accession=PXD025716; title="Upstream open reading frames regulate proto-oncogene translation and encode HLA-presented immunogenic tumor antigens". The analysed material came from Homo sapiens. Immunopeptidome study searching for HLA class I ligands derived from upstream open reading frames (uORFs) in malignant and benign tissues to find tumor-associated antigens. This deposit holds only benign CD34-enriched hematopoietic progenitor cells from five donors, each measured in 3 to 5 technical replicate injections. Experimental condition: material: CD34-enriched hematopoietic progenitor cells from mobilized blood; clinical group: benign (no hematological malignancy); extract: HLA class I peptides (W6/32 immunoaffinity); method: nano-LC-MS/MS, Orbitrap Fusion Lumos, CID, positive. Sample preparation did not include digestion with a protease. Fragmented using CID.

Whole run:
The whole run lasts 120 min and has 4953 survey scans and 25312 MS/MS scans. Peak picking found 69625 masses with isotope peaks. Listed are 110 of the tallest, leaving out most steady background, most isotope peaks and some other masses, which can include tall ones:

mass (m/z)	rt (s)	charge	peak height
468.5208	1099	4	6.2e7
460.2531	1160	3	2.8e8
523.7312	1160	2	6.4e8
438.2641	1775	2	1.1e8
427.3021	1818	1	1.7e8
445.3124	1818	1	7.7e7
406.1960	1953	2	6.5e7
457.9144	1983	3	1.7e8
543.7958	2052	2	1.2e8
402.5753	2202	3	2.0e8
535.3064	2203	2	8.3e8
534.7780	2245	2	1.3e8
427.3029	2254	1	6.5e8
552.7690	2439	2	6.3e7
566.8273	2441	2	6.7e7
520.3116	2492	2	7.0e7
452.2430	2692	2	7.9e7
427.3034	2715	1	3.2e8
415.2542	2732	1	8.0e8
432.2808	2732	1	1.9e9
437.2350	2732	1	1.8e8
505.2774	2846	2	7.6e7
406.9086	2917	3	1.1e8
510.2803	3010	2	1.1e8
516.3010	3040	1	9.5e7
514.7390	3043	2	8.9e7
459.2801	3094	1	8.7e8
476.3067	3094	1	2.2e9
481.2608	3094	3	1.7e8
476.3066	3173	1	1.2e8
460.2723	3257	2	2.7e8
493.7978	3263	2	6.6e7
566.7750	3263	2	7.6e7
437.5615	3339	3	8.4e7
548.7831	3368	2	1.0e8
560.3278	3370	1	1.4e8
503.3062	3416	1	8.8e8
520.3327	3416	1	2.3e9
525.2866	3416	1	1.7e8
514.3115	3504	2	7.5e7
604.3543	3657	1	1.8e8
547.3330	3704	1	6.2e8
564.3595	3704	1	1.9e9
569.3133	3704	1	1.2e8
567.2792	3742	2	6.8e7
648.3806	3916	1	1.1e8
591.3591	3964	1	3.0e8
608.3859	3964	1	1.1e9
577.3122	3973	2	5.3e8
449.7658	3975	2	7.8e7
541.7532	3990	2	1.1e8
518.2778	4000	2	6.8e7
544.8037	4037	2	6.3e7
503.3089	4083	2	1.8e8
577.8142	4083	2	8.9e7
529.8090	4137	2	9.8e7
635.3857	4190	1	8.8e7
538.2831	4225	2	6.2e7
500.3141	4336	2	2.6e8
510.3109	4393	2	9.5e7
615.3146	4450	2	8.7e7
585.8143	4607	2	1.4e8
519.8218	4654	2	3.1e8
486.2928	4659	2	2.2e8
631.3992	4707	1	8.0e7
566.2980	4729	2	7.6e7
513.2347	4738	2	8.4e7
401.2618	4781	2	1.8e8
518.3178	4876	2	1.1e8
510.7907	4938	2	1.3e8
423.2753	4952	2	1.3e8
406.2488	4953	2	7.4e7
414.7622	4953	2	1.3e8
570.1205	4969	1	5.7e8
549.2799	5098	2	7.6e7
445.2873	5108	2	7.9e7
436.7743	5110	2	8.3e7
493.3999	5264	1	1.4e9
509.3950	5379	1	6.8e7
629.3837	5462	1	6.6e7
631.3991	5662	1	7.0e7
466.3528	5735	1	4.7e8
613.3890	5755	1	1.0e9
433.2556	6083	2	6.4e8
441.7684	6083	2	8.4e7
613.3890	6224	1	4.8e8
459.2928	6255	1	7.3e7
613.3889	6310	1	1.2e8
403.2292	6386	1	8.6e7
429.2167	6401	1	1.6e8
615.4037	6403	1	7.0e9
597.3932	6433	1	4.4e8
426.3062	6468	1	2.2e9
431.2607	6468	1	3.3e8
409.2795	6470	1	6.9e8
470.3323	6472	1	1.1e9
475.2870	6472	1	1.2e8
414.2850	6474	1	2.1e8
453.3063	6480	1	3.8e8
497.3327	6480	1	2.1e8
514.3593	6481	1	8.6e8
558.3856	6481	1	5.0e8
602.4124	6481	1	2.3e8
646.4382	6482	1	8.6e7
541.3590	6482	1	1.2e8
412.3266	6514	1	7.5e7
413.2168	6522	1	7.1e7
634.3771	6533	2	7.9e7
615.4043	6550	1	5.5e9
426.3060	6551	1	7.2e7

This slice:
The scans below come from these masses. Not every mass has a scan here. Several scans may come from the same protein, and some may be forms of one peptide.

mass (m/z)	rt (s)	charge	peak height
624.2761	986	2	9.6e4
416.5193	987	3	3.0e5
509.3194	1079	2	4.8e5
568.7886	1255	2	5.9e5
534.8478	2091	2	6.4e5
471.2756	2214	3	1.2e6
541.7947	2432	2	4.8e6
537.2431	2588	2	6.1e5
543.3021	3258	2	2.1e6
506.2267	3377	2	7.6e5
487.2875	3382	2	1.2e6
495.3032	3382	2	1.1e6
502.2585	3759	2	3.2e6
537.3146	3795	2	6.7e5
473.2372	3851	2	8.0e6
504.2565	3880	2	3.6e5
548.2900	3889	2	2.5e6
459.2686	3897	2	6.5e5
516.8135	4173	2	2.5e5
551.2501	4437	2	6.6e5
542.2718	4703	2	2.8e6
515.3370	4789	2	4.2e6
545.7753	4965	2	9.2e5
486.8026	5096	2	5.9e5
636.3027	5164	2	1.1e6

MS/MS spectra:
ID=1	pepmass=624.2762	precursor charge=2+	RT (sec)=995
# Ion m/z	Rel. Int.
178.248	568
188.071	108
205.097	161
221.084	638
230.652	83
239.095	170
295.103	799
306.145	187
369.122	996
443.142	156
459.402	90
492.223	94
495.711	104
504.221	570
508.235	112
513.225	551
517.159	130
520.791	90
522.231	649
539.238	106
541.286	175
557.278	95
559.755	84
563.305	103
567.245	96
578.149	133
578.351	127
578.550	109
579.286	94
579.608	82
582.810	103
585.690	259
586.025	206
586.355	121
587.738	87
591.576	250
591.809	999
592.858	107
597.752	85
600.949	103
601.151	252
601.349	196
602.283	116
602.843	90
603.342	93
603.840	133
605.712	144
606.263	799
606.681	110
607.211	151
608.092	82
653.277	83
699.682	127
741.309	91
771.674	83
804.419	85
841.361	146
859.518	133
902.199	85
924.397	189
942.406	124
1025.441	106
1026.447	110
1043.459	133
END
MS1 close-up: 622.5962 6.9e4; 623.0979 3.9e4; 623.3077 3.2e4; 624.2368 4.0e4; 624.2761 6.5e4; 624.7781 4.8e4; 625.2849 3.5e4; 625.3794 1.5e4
Interpretation: TYHHNSTTTW (0.99)
Protein: Mothers against decapentaplegic homolog 4 (SMAD4, Q13485)
Peaks accounted for:
y1	205.097
y2	306.145
y8²⁺	492.223
y4	508.235
b9-H2O²⁺	513.225
b9²⁺	522.231
b4	539.238
b5	653.277
b7	841.361
b8-H2O	924.397
b8	942.406
b9-H2O	1025.441
b9-NH3	1026.447
b9	1043.459

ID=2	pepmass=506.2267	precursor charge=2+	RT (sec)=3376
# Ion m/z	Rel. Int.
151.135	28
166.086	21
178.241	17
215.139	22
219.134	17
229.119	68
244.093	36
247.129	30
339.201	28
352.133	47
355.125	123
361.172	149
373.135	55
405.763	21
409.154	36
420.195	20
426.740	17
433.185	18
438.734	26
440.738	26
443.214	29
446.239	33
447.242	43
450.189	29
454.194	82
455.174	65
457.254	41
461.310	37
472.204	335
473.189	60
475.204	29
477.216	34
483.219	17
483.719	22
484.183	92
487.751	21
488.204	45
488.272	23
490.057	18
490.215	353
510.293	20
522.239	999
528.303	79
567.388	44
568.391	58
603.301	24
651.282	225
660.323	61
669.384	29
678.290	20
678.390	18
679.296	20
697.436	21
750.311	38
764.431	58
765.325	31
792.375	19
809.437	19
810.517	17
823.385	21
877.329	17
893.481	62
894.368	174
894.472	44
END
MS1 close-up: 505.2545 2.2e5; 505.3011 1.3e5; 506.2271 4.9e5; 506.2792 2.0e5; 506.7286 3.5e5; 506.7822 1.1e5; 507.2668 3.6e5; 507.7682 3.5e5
Interpretation: GMYGIENEV (0.99)
Protein: L-lactate dehydrogenase B chain (LDHB, P07195)
Peaks accounted for:
y2-H2O	229.119
int EN	244.093
y2	247.129
b3	352.133
int ENE-H2O	355.125
y3	361.172
int ENE	373.135
b4	409.154
y4-H2O	472.204
y4-NH3	473.189
y4	490.215
b5	522.239
y5	603.301
b6	651.282
y6	660.323
b7	765.325
y7	823.385
b8	894.368

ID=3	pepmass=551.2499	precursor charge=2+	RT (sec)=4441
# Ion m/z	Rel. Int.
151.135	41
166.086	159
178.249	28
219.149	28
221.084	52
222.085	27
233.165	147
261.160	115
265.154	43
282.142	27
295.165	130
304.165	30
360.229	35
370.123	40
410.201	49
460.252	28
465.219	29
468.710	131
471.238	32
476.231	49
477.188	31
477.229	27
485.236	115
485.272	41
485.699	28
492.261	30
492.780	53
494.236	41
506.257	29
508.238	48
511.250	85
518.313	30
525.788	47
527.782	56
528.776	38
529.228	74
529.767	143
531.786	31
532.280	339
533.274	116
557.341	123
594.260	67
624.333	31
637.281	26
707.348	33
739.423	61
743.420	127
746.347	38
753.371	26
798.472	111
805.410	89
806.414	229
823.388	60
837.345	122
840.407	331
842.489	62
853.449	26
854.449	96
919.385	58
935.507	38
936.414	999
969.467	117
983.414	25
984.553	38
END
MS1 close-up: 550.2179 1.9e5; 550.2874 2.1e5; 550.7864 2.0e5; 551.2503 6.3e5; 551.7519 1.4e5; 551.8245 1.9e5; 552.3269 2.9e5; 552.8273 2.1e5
Interpretation: MYGIENEVF (0.99)
Protein: L-lactate dehydrogenase B chain (LDHB, P07195)
Peaks accounted for:
y1	166.086
y2	265.154
b4	465.219
y4	508.238
b5	594.260
y5	637.281
b7	837.345
b8-NH3	919.385
b8	936.414

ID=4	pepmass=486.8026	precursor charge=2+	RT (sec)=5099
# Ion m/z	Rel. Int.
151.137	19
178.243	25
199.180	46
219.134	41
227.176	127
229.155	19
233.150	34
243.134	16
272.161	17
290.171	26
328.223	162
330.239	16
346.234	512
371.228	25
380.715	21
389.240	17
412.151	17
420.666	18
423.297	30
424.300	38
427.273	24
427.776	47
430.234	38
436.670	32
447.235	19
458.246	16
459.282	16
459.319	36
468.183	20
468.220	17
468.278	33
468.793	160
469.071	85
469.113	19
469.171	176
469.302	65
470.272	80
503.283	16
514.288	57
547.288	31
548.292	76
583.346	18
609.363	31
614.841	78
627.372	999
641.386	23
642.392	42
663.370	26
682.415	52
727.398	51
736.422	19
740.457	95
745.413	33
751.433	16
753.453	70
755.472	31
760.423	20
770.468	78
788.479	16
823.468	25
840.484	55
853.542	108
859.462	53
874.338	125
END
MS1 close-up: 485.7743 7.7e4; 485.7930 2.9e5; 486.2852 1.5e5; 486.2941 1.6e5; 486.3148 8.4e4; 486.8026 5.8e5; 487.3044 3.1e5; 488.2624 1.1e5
Interpretation: ALSELIILT (0.99)
Protein: Lanosterol 14-alpha demethylase (CYP51A1, Q16850)
Peaks accounted for:
int LI-CO	199.180
int LI	227.176
y2	233.150
int EL	243.134
b3	272.161
y3-H2O	328.223
y3	346.234
y4	459.319
int ELII	469.302
b5	514.288
b6-H2O	609.363
b6	627.372
b7	740.457
y7-H2O	770.468
y7	788.479
b8	853.542

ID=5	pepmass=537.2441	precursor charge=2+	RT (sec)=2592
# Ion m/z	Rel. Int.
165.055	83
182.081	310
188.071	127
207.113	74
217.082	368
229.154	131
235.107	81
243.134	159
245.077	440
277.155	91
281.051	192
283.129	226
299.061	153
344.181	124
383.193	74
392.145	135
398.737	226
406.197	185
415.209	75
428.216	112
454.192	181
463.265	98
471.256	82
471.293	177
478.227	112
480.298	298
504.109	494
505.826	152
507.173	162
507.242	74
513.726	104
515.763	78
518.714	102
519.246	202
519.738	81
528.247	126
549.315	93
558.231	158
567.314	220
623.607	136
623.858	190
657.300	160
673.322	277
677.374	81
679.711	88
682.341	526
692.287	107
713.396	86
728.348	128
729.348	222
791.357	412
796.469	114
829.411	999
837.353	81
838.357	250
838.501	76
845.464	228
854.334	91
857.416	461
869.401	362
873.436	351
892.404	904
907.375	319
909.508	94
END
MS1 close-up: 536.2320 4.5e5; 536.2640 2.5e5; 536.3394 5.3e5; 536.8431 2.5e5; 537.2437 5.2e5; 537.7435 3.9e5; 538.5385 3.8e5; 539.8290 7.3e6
Interpretation: DEFDGKVTY (0.99)
Protein: ATP-dependent RNA helicase DDX1 (DDX1, Q92499)
Peaks accounted for:
y1	182.081
a2	217.082
b2	245.077
y2	283.129
b3	392.145
y7²⁺	415.209
b4	507.173
y5	567.314
y6	682.341
b6	692.287
b7	791.357
y7	829.411
b8	892.404
Probably mixed in: SESLVHESW (2+), giving y4 558.231, y5 657.300, y7 857.416, b8 869.401

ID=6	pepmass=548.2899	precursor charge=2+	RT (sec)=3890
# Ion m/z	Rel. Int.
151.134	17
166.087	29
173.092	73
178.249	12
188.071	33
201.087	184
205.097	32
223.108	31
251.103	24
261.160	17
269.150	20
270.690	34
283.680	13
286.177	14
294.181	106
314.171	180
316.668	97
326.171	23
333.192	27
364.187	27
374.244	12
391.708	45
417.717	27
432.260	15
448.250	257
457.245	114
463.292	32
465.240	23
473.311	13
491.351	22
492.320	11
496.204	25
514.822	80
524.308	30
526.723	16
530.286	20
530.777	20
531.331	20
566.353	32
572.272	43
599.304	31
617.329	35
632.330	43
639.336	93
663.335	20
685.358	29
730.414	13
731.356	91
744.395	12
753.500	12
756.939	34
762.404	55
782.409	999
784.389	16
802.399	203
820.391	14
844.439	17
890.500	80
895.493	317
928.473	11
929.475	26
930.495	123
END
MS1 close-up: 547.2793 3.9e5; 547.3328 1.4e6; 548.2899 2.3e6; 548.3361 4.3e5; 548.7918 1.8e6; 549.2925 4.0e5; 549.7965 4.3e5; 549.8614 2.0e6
Interpretation: AELPLDYKF (0.99)
Protein: 5'-nucleotidase domain-containing protein 1 (NT5DC1, Q5TFE4)
Peaks accounted for:
y1	166.087
a2	173.092
b2	201.087
a3	286.177
y2	294.181
b3	314.171
int PLD	326.171
y6²⁺	391.708
y7²⁺	448.250
y3	457.245
b5	524.308
y4	572.272
int PLDYK	617.329
b6	639.336
y5	685.358
y6	782.409
b7-H2O	784.389
b7	802.399
y7	895.493
b8	930.495
Probably mixed in: GEYTLVVKW (2+), giving y1 205.097, y2 333.192, y3 432.260, y4 531.331, b6 663.335, b7 762.404, b8 890.500

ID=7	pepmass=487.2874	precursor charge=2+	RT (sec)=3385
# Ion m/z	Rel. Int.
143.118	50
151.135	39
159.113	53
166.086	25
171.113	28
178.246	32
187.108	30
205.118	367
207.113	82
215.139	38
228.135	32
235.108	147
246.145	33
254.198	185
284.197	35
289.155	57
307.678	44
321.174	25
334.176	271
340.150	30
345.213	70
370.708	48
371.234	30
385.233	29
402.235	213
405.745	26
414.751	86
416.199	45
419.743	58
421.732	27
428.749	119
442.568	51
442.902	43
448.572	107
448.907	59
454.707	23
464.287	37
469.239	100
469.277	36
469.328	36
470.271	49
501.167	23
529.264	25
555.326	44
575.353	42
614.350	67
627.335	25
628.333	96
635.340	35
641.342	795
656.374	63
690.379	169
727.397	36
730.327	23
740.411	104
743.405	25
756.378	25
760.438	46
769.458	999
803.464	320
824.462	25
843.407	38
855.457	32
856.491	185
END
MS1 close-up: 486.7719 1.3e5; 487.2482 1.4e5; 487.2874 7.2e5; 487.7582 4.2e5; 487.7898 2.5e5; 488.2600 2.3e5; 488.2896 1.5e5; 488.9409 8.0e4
Interpretation: GILDRTISV (0.99)
Protein: Sulfide:quinone oxidoreductase, mitochondrial (SQOR, Q9Y6N5)
Peaks accounted for:
a2	143.118
b2	171.113
y2-H2O	187.108
y2	205.118
int TI	215.139
b3	284.197
b7²⁺	385.233
y7²⁺	402.235
b8-H2O²⁺	419.743
b8²⁺	428.749
b5	555.326
y5	575.353
b6	656.374
y6	690.379
b7	769.458
y7	803.464
b8	856.491

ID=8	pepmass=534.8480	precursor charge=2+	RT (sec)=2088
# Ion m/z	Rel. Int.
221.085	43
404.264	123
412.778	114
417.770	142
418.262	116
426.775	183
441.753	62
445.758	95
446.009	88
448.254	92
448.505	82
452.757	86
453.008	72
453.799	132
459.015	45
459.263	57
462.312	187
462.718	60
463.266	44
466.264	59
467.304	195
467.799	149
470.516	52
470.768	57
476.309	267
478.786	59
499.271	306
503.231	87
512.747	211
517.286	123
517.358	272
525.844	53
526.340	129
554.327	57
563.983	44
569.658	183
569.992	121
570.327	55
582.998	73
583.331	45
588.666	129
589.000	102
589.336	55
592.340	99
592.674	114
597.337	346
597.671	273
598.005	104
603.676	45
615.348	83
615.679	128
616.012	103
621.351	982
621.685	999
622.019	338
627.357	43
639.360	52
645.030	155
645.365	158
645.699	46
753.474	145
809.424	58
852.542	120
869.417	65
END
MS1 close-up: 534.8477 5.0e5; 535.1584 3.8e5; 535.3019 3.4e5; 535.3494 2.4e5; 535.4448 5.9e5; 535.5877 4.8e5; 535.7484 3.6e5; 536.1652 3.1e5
Interpretation: QRNKLIVVV (0.70)
Protein: Extended synaptotagmin-2 (ESYT2, A0FGR8), if the peptide is right
Peaks accounted for:
b7-H2O²⁺	417.770
b7-NH3²⁺	418.262
b7²⁺	426.775
y8-NH3²⁺	462.312
b8-H2O²⁺	467.304
b8-NH3²⁺	467.799
b8²⁺	476.309
precursor-H2O²⁺	525.844
precursor-NH3²⁺	526.340
b6	753.474
b7	852.542

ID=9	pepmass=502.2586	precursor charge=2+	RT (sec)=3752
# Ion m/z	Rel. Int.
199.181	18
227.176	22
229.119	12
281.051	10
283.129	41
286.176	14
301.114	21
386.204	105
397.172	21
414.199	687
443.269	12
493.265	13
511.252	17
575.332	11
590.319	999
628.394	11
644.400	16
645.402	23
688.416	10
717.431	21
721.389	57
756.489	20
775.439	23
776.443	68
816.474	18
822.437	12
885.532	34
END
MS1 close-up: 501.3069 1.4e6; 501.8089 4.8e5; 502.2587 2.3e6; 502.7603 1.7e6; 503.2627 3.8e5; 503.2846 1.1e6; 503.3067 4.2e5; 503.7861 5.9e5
Interpretation: GENLPPLTY (0.99)
Protein: Lanosterol 14-alpha demethylase (CYP51A1, Q16850)
Peaks accounted for:
y2	283.129
b3	301.114
a4	386.204
b4-NH3	397.172
b4	414.199
y4	493.265
b5	511.252
y5	590.319
b7	721.389
b8	822.437

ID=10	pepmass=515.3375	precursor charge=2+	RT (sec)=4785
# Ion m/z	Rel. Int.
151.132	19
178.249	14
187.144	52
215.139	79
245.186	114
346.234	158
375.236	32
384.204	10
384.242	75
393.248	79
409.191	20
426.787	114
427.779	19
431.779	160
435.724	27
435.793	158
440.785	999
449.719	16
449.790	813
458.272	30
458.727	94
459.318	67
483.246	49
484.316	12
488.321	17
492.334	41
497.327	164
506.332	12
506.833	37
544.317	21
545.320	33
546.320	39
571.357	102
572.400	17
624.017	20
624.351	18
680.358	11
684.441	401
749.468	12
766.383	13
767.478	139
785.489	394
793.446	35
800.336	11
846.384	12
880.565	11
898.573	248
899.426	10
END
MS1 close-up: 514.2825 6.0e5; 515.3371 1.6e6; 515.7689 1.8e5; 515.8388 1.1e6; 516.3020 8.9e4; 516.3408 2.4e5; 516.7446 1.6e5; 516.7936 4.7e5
Interpretation: SRLTLLTLL (0.99)
Protein: Plasma protease C1 inhibitor (SERPING1, P05155)
Peaks accounted for:
int LT-CO	187.144
int LT	215.139
y2	245.186
y3	346.234
b7-H2O²⁺	384.242
b7²⁺	393.248
b8-H2O²⁺	440.785
b8²⁺	449.790
b4	458.272
y4	459.318
precursor-H2O²⁺	506.332
b5	571.357
y5	572.400
b6	684.441
b7-H2O	767.478
b7	785.489
b8-H2O	880.565
b8	898.573

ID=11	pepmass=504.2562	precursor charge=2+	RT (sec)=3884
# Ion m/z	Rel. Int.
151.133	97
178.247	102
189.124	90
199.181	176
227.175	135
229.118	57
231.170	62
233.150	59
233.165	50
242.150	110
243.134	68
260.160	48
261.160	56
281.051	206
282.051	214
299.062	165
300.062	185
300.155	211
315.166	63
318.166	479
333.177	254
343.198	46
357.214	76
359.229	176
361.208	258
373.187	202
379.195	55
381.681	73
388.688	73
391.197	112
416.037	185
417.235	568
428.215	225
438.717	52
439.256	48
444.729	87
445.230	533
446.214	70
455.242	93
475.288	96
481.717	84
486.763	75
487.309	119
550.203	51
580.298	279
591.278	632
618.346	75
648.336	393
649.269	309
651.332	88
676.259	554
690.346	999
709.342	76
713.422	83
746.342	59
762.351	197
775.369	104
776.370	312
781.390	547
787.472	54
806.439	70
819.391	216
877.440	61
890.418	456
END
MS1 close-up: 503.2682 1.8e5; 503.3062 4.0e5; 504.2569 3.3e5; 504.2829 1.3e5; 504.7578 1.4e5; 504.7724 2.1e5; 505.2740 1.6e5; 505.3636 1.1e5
Interpretation: GLQEYVEAV (0.99)
Protein: Translin-associated protein X (TSNAX, Q99598)
Peaks accounted for:
y2	189.124
y3-H2O	300.155
y3	318.166
y4	417.235
b4	428.215
y5	580.298
b5	591.278
b6	690.346
y6	709.342
b7	819.391
b8	890.418

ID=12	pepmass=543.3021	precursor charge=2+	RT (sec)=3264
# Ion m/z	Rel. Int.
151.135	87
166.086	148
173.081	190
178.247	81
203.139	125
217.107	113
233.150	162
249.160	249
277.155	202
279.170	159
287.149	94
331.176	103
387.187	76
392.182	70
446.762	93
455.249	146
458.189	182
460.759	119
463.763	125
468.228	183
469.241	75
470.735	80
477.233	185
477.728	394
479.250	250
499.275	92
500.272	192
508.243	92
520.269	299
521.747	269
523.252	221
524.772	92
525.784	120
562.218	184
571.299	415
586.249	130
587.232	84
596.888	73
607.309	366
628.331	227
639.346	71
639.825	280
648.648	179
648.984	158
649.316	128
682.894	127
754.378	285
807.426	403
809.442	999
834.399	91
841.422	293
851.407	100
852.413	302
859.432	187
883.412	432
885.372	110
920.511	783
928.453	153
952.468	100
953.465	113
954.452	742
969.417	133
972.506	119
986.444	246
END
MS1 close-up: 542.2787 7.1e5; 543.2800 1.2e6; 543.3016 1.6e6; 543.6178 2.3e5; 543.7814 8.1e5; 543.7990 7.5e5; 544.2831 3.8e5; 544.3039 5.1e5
Interpretation: ILTHVDQLF (0.45); alternatively LLHTQDVLF (0.15)
More than one sequence is compatible with the scan.
Peaks accounted for, assuming the first:
y1	166.086
y2	279.170
b8²⁺	460.759
b7	807.426
y7-H2O	841.422
y7	859.432
b8	920.511
y8	972.506

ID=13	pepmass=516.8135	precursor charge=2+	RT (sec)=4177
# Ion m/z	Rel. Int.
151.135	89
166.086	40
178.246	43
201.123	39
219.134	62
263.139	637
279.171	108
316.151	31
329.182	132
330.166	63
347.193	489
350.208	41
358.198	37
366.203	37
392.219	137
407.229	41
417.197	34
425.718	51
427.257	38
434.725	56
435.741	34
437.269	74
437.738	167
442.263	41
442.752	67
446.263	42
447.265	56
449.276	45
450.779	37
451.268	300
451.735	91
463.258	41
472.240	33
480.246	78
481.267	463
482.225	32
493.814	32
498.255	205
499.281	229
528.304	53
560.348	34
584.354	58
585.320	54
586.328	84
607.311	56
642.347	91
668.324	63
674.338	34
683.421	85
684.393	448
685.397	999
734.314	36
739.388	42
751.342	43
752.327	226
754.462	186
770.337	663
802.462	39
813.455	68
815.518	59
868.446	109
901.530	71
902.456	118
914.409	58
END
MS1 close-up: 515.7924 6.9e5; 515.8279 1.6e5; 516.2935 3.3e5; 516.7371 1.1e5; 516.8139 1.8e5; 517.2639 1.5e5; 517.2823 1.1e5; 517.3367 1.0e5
Interpretation: SLRLNLGLF (0.55); alternatively TRLNVVAFL (0.15)
More than one sequence is compatible with the scan.
Peaks accounted for, assuming the first:
y1	166.086
b2	201.123
y2	279.171
y4	449.276
b5	584.354
b7	754.462

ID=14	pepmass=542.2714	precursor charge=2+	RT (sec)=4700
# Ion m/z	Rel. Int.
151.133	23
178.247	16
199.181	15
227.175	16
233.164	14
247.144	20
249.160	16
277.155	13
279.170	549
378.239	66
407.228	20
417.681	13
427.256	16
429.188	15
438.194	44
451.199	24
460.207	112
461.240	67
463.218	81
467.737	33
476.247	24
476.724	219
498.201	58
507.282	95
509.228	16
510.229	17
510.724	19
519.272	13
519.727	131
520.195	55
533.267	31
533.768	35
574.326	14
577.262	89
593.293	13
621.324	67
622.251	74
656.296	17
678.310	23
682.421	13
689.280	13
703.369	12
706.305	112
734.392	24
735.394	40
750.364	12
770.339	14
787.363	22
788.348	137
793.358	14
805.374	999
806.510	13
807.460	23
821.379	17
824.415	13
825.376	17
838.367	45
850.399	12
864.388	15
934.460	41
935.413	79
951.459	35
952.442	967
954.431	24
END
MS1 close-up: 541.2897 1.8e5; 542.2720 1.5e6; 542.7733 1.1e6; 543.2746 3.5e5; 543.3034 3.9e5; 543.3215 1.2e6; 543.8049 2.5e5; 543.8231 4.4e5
Interpretation: YGIENEVFL (0.99)
Protein: L-lactate dehydrogenase B chain (LDHB, P07195)
Peaks accounted for:
int VF	247.144
y2	279.170
y3	378.239
b4	463.218
y4	507.282
precursor-H2O²⁺	533.267
precursor-H2O²⁺+i	533.768
b5	577.262
y5	621.324
a6	678.310
b6-NH3	689.280
b6	706.305
y6	750.364
b7-H2O	787.363
b7-NH3	788.348
b7	805.374
b8-NH3	935.413
b8	952.442

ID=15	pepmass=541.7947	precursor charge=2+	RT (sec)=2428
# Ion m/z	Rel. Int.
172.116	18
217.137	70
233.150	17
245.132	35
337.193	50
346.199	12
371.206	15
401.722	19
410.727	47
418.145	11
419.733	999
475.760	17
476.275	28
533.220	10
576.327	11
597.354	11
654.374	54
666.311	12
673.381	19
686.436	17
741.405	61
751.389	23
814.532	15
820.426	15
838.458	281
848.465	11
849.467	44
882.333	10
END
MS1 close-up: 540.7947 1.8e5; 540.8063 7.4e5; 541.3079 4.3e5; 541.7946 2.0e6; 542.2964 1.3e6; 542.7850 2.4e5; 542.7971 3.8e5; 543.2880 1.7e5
Interpretation: MLPSGFRKF (0.99)
Protein: Large ribosomal subunit protein eL32 (RPL32, P62910)
Peaks accounted for:
a2	217.137
b2	245.132
y6²⁺	371.206
y7-H2O²⁺	410.727
y7²⁺	419.733
y8²⁺	476.275
y4	597.354
y5	654.374
int PSGFRK	673.381
y6	741.405
y7	838.458

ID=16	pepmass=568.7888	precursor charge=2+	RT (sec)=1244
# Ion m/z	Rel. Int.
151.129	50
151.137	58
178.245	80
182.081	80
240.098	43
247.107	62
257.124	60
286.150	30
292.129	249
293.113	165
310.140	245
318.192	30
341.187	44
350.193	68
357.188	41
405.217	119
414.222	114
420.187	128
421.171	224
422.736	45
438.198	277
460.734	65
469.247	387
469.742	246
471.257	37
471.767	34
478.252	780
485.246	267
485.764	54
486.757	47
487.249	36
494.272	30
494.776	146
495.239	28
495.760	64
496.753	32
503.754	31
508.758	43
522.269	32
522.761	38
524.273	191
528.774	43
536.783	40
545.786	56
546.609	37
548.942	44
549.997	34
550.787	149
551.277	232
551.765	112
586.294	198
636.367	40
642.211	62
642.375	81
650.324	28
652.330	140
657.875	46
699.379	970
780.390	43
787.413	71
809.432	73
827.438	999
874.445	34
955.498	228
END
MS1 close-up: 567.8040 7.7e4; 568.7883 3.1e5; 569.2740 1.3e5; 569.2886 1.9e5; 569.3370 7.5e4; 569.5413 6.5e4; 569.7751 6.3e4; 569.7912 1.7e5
Interpretation: REAQTLQQY (0.99)
Protein: Signal transducer and activator of transcription 5A (STAT5A, P42229) (or a close relative)
Peaks accounted for:
y1	182.081
int QQ	257.124
b2	286.150
y2-H2O	292.129
y2-NH3	293.113
y2	310.140
b6-H2O²⁺	341.187
b6²⁺	350.193
b3	357.188
b7-H2O²⁺	405.217
b7²⁺	414.222
y3-H2O	420.187
y3-NH3	421.171
y3	438.198
b8-H2O²⁺	469.247
b8-NH3²⁺	469.742
int QTLQ	471.257
b8²⁺	478.252
b4	485.246
y4	551.277
b5	586.294
y5	652.330
b6	699.379
y6	780.390
b7-H2O	809.432
b7	827.438
b8	955.498

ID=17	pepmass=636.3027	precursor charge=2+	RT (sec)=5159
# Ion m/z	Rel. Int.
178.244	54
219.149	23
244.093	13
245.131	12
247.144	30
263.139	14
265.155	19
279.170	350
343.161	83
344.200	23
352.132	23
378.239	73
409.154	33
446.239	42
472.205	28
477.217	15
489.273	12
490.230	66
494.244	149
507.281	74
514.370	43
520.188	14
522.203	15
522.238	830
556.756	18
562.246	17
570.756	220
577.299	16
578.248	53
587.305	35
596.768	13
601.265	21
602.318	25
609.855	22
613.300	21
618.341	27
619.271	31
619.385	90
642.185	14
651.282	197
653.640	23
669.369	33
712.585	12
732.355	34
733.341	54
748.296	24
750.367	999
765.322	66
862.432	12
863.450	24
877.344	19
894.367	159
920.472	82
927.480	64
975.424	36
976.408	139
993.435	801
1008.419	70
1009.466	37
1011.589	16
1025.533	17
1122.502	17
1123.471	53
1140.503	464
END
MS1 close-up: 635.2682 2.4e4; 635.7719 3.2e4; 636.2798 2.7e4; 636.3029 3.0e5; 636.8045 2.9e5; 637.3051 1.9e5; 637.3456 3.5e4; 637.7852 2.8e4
Compared with scan 14, the neutral mass is about 188.06 Da heavier. The peaks in common include scan 14's y2, y3, y4 and y6. Shifted by that mass: that scan's b4 to 651.282 (b6 here), b5 to 765.322 (b7 here), b6 to 894.367 (b8 here), b7 to 993.435 (b9 here), b8 to 1140.503 (b10 here).
Interpretation: GMYGIENEVFL (0.99)
Protein: L-lactate dehydrogenase B chain (LDHB, P07195)
Peaks accounted for:
int VF-CO	219.149
int EN	244.093
int VF	247.144
y2	279.170
int NEV	343.161
b3	352.132
y3	378.239
b4	409.154
int ENEV	472.205
y4-H2O	489.273
int NEVF	490.230
a5	494.244
y4	507.281
b5	522.238
b6	651.282
y6-H2O	732.355
y6-NH3	733.341
b7-NH3	748.296
y6	750.367
b7	765.322
y7	863.450
b8-NH3	877.344
b8	894.367
y8	920.472
b9-H2O	975.424
b9-NH3	976.408
b9	993.435
b10-H2O	1122.502
b10-NH3	1123.471
b10	1140.503

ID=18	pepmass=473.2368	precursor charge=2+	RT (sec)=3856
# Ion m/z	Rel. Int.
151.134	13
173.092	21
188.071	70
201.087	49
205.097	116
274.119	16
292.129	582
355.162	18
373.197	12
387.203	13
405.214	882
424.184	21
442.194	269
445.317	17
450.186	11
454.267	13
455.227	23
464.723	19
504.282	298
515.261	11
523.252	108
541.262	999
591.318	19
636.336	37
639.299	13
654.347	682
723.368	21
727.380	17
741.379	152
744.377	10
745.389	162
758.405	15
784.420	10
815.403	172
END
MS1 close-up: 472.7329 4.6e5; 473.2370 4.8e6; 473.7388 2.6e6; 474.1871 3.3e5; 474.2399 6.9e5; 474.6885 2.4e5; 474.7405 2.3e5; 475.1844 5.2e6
Interpretation: AEPGSVISW (0.99)
Protein: Leukocyte immunoglobulin-like receptor subfamily A member 6 (LILRA6, Q6PI73) (or a close relative)
Peaks accounted for:
a2	173.092
b2	201.087
y1	205.097
y2-H2O	274.119
y2	292.129
b4	355.162
y3-H2O	387.203
y3	405.214
b5-H2O	424.184
b5	442.194
int PGSVI	454.267
precursor-NH3²⁺	464.723
y4	504.282
b6-H2O	523.252
b6	541.262
y5	591.318
b7-H2O	636.336
b7	654.347
b8-H2O	723.368
y7-H2O	727.380
b8	741.379
y7	745.389

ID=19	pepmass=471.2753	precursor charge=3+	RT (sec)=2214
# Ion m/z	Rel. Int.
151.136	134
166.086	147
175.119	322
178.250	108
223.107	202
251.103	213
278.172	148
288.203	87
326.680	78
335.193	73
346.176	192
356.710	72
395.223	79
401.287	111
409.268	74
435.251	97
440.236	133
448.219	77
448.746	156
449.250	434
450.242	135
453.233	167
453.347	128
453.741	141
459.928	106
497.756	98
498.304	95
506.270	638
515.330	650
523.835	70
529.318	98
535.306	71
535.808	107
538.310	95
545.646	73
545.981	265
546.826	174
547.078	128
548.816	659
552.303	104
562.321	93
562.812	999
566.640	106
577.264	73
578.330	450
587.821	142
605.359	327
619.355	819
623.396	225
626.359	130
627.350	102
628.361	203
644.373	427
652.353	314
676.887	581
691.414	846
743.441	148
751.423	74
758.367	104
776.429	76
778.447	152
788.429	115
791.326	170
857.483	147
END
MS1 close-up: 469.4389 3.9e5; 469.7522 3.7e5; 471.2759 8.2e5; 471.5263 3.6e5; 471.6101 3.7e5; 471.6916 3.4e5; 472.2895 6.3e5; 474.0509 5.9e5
Interpretation: RRLENVENLLR (0.99)
Protein: Zinc finger protein 212 (ZNF212, Q9UDV6) (or a close relative)
Peaks accounted for:
y1	175.119
b4²⁺	278.172
y2	288.203
b5-NH3²⁺	326.680
b5²⁺	335.193
y3	401.287
b3-NH3	409.268
b7²⁺	449.250
b8-NH3²⁺	497.756
y4-NH3	498.304
b8²⁺	506.270
y4	515.330
b4-NH3	538.310
b9²⁺	562.812
b10²⁺	619.355
y5-H2O	626.359
y5-NH3	627.350
y10²⁺	628.361
y5	644.373
b5-NH3	652.353
y6	743.441
b6-NH3	751.423
y7	857.483

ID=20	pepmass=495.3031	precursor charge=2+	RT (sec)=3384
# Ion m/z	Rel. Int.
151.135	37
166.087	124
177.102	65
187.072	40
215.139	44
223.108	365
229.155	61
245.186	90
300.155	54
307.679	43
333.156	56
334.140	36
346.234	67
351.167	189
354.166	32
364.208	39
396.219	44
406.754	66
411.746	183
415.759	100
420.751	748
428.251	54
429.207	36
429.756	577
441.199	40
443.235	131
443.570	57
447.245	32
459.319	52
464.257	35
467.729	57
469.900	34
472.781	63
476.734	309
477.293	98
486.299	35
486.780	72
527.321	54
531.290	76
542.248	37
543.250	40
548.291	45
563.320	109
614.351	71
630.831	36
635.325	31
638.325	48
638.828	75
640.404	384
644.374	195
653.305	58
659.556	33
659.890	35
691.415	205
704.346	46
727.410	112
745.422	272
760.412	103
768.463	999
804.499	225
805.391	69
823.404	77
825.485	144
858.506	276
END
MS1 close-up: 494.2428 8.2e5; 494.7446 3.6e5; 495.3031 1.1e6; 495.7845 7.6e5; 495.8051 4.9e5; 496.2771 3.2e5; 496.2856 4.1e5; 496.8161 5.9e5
Interpretation: TRSSVLTLI (0.99)
Protein: Sialic acid-binding Ig-like lectin 9 (SIGLEC9, Q9Y336) (or a close relative)
Peaks accounted for:
y2	245.186
y3	346.234
b7-H2O²⁺	364.208
b8-H2O²⁺	420.751
b8²⁺	429.756
y4	459.319
precursor-H2O²⁺	486.299
b5	531.290
b6	644.374
b7-H2O	727.410
b7	745.422
b8	858.506
Probably mixed in: GEIKVLQGF (2+), giving y1 166.087, b2 187.072, y2 223.108, b3 300.155, y3 351.167, b4 428.251, b5 527.321, y5 563.320, b6 640.404, y6 691.415, b7 768.463, y7 804.499, b8 825.485

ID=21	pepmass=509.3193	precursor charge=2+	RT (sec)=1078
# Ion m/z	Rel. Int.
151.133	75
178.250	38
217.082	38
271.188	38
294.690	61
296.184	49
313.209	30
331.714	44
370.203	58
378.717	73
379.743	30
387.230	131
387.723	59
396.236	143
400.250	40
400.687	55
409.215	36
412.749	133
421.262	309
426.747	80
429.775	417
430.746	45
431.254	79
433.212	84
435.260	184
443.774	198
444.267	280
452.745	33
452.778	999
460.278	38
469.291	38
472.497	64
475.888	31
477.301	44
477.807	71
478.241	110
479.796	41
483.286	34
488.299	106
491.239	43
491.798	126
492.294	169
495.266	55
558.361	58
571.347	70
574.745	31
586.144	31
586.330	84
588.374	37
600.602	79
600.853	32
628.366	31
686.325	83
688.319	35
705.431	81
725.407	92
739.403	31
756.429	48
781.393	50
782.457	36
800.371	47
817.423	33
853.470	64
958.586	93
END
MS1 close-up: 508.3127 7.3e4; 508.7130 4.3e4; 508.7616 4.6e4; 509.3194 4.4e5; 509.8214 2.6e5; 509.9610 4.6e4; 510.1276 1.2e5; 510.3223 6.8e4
Interpretation: RRFKGQIL (0.99)
Protein: Large ribosomal subunit protein eL32 (RPL32, P62910)
Peaks accounted for:
b4²⁺	294.690
b2-NH3	296.184
b2	313.209
b6-NH3²⁺	378.717
b6²⁺	387.230
b7-NH3²⁺	435.260
b7²⁺	443.774
b3	460.278
y5	558.361
b4-NH3	571.347
b4	588.374
b5-NH3	628.366
y6	705.431
b6-NH3	756.429

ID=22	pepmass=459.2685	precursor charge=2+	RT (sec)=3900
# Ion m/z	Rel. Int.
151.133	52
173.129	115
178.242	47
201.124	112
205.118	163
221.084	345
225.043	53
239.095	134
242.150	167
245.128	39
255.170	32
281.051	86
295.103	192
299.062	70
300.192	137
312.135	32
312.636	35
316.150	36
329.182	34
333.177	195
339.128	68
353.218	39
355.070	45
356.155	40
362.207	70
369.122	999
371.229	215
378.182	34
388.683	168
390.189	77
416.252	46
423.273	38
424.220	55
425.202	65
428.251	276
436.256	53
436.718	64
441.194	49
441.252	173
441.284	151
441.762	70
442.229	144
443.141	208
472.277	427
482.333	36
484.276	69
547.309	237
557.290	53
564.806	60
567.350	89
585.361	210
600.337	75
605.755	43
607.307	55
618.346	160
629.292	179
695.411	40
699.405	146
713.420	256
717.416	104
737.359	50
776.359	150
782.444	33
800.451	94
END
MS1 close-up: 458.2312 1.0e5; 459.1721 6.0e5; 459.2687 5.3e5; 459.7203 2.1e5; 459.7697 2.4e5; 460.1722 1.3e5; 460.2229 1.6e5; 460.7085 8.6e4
Interpretation: SLVATLQSV (0.99)
Protein: Interferon alpha-inducible protein 27-like protein 2 (IFI27L2, Q9H2X8)
Peaks accounted for:
a2	173.129
b2	201.124
y2	205.118
int LQ	242.150
b3	300.192
y3-NH3	316.150
int LQS	329.182
y3	333.177
b4-H2O	353.218
b4	371.229
y4-H2O	428.251
b5	472.277
y5	547.309
b6-H2O	567.350
b6	585.361
y6-H2O	600.337
y6	618.346
b7-H2O	695.411
y7-H2O	699.405
b7	713.420
y7	717.416
b8-H2O	782.444
b8	800.451

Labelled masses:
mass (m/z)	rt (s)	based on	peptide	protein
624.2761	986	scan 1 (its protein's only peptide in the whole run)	TYHHNSTTTW	SMAD4 (rests on one peptide)
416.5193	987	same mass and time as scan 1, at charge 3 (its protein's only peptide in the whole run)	TYHHNSTTTW	SMAD4 (rests on one peptide)
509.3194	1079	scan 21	RRFKGQIL	RPL32
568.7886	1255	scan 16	REAQTLQQY	STAT5A (or a close relative)
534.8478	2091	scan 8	QRNKLIVVV (uncertain)	ESYT2, if the peptide is right
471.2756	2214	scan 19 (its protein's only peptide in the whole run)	RRLENVENLLR	ZNF212 (or a close relative) (rests on one peptide)
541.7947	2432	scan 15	MLPSGFRKF	RPL32
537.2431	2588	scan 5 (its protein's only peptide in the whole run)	DEFDGKVTY	DDX1 (rests on one peptide)
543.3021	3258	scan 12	ILTHVDQLF (only a guess)	-
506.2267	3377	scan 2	GMYGIENEV	LDHB
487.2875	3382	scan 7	GILDRTISV	SQOR
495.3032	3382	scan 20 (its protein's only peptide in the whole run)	TRSSVLTLI	SIGLEC9 (or a close relative) (rests on one peptide)
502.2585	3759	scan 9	GENLPPLTY	CYP51A1
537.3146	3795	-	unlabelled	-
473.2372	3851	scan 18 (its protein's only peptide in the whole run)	AEPGSVISW	LILRA6 (or a close relative) (rests on one peptide)
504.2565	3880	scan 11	GLQEYVEAV	TSNAX
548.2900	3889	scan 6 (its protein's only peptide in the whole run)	AELPLDYKF	NT5DC1 (rests on one peptide)
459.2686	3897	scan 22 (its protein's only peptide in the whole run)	SLVATLQSV	IFI27L2 (rests on one peptide)
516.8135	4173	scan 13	SLRLNLGLF (uncertain)	-
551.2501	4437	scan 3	MYGIENEVF	LDHB
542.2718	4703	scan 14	YGIENEVFL	LDHB
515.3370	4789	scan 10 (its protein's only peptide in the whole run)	SRLTLLTLL	SERPING1 (rests on one peptide)
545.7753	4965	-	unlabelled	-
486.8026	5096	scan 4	ALSELIILT	CYP51A1
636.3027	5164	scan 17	GMYGIENEVFL	LDHB

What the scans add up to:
- Scans 2, 3, 14 and 17: 4 peptides of L-lactate dehydrogenase B chain (LDHB, P07195). These scans cover residues 280-290 of its 334 residues.
- Scans 4 and 9: 2 peptides of Lanosterol 14-alpha demethylase (CYP51A1, Q16850). These scans cover residues 203-211 and 352-360 of its 509 residues.
- Scans 15 and 21: 2 peptides of Large ribosomal subunit protein eL32 (RPL32, P62910). These scans cover residues 47-54 and 69-77 of its 135 residues.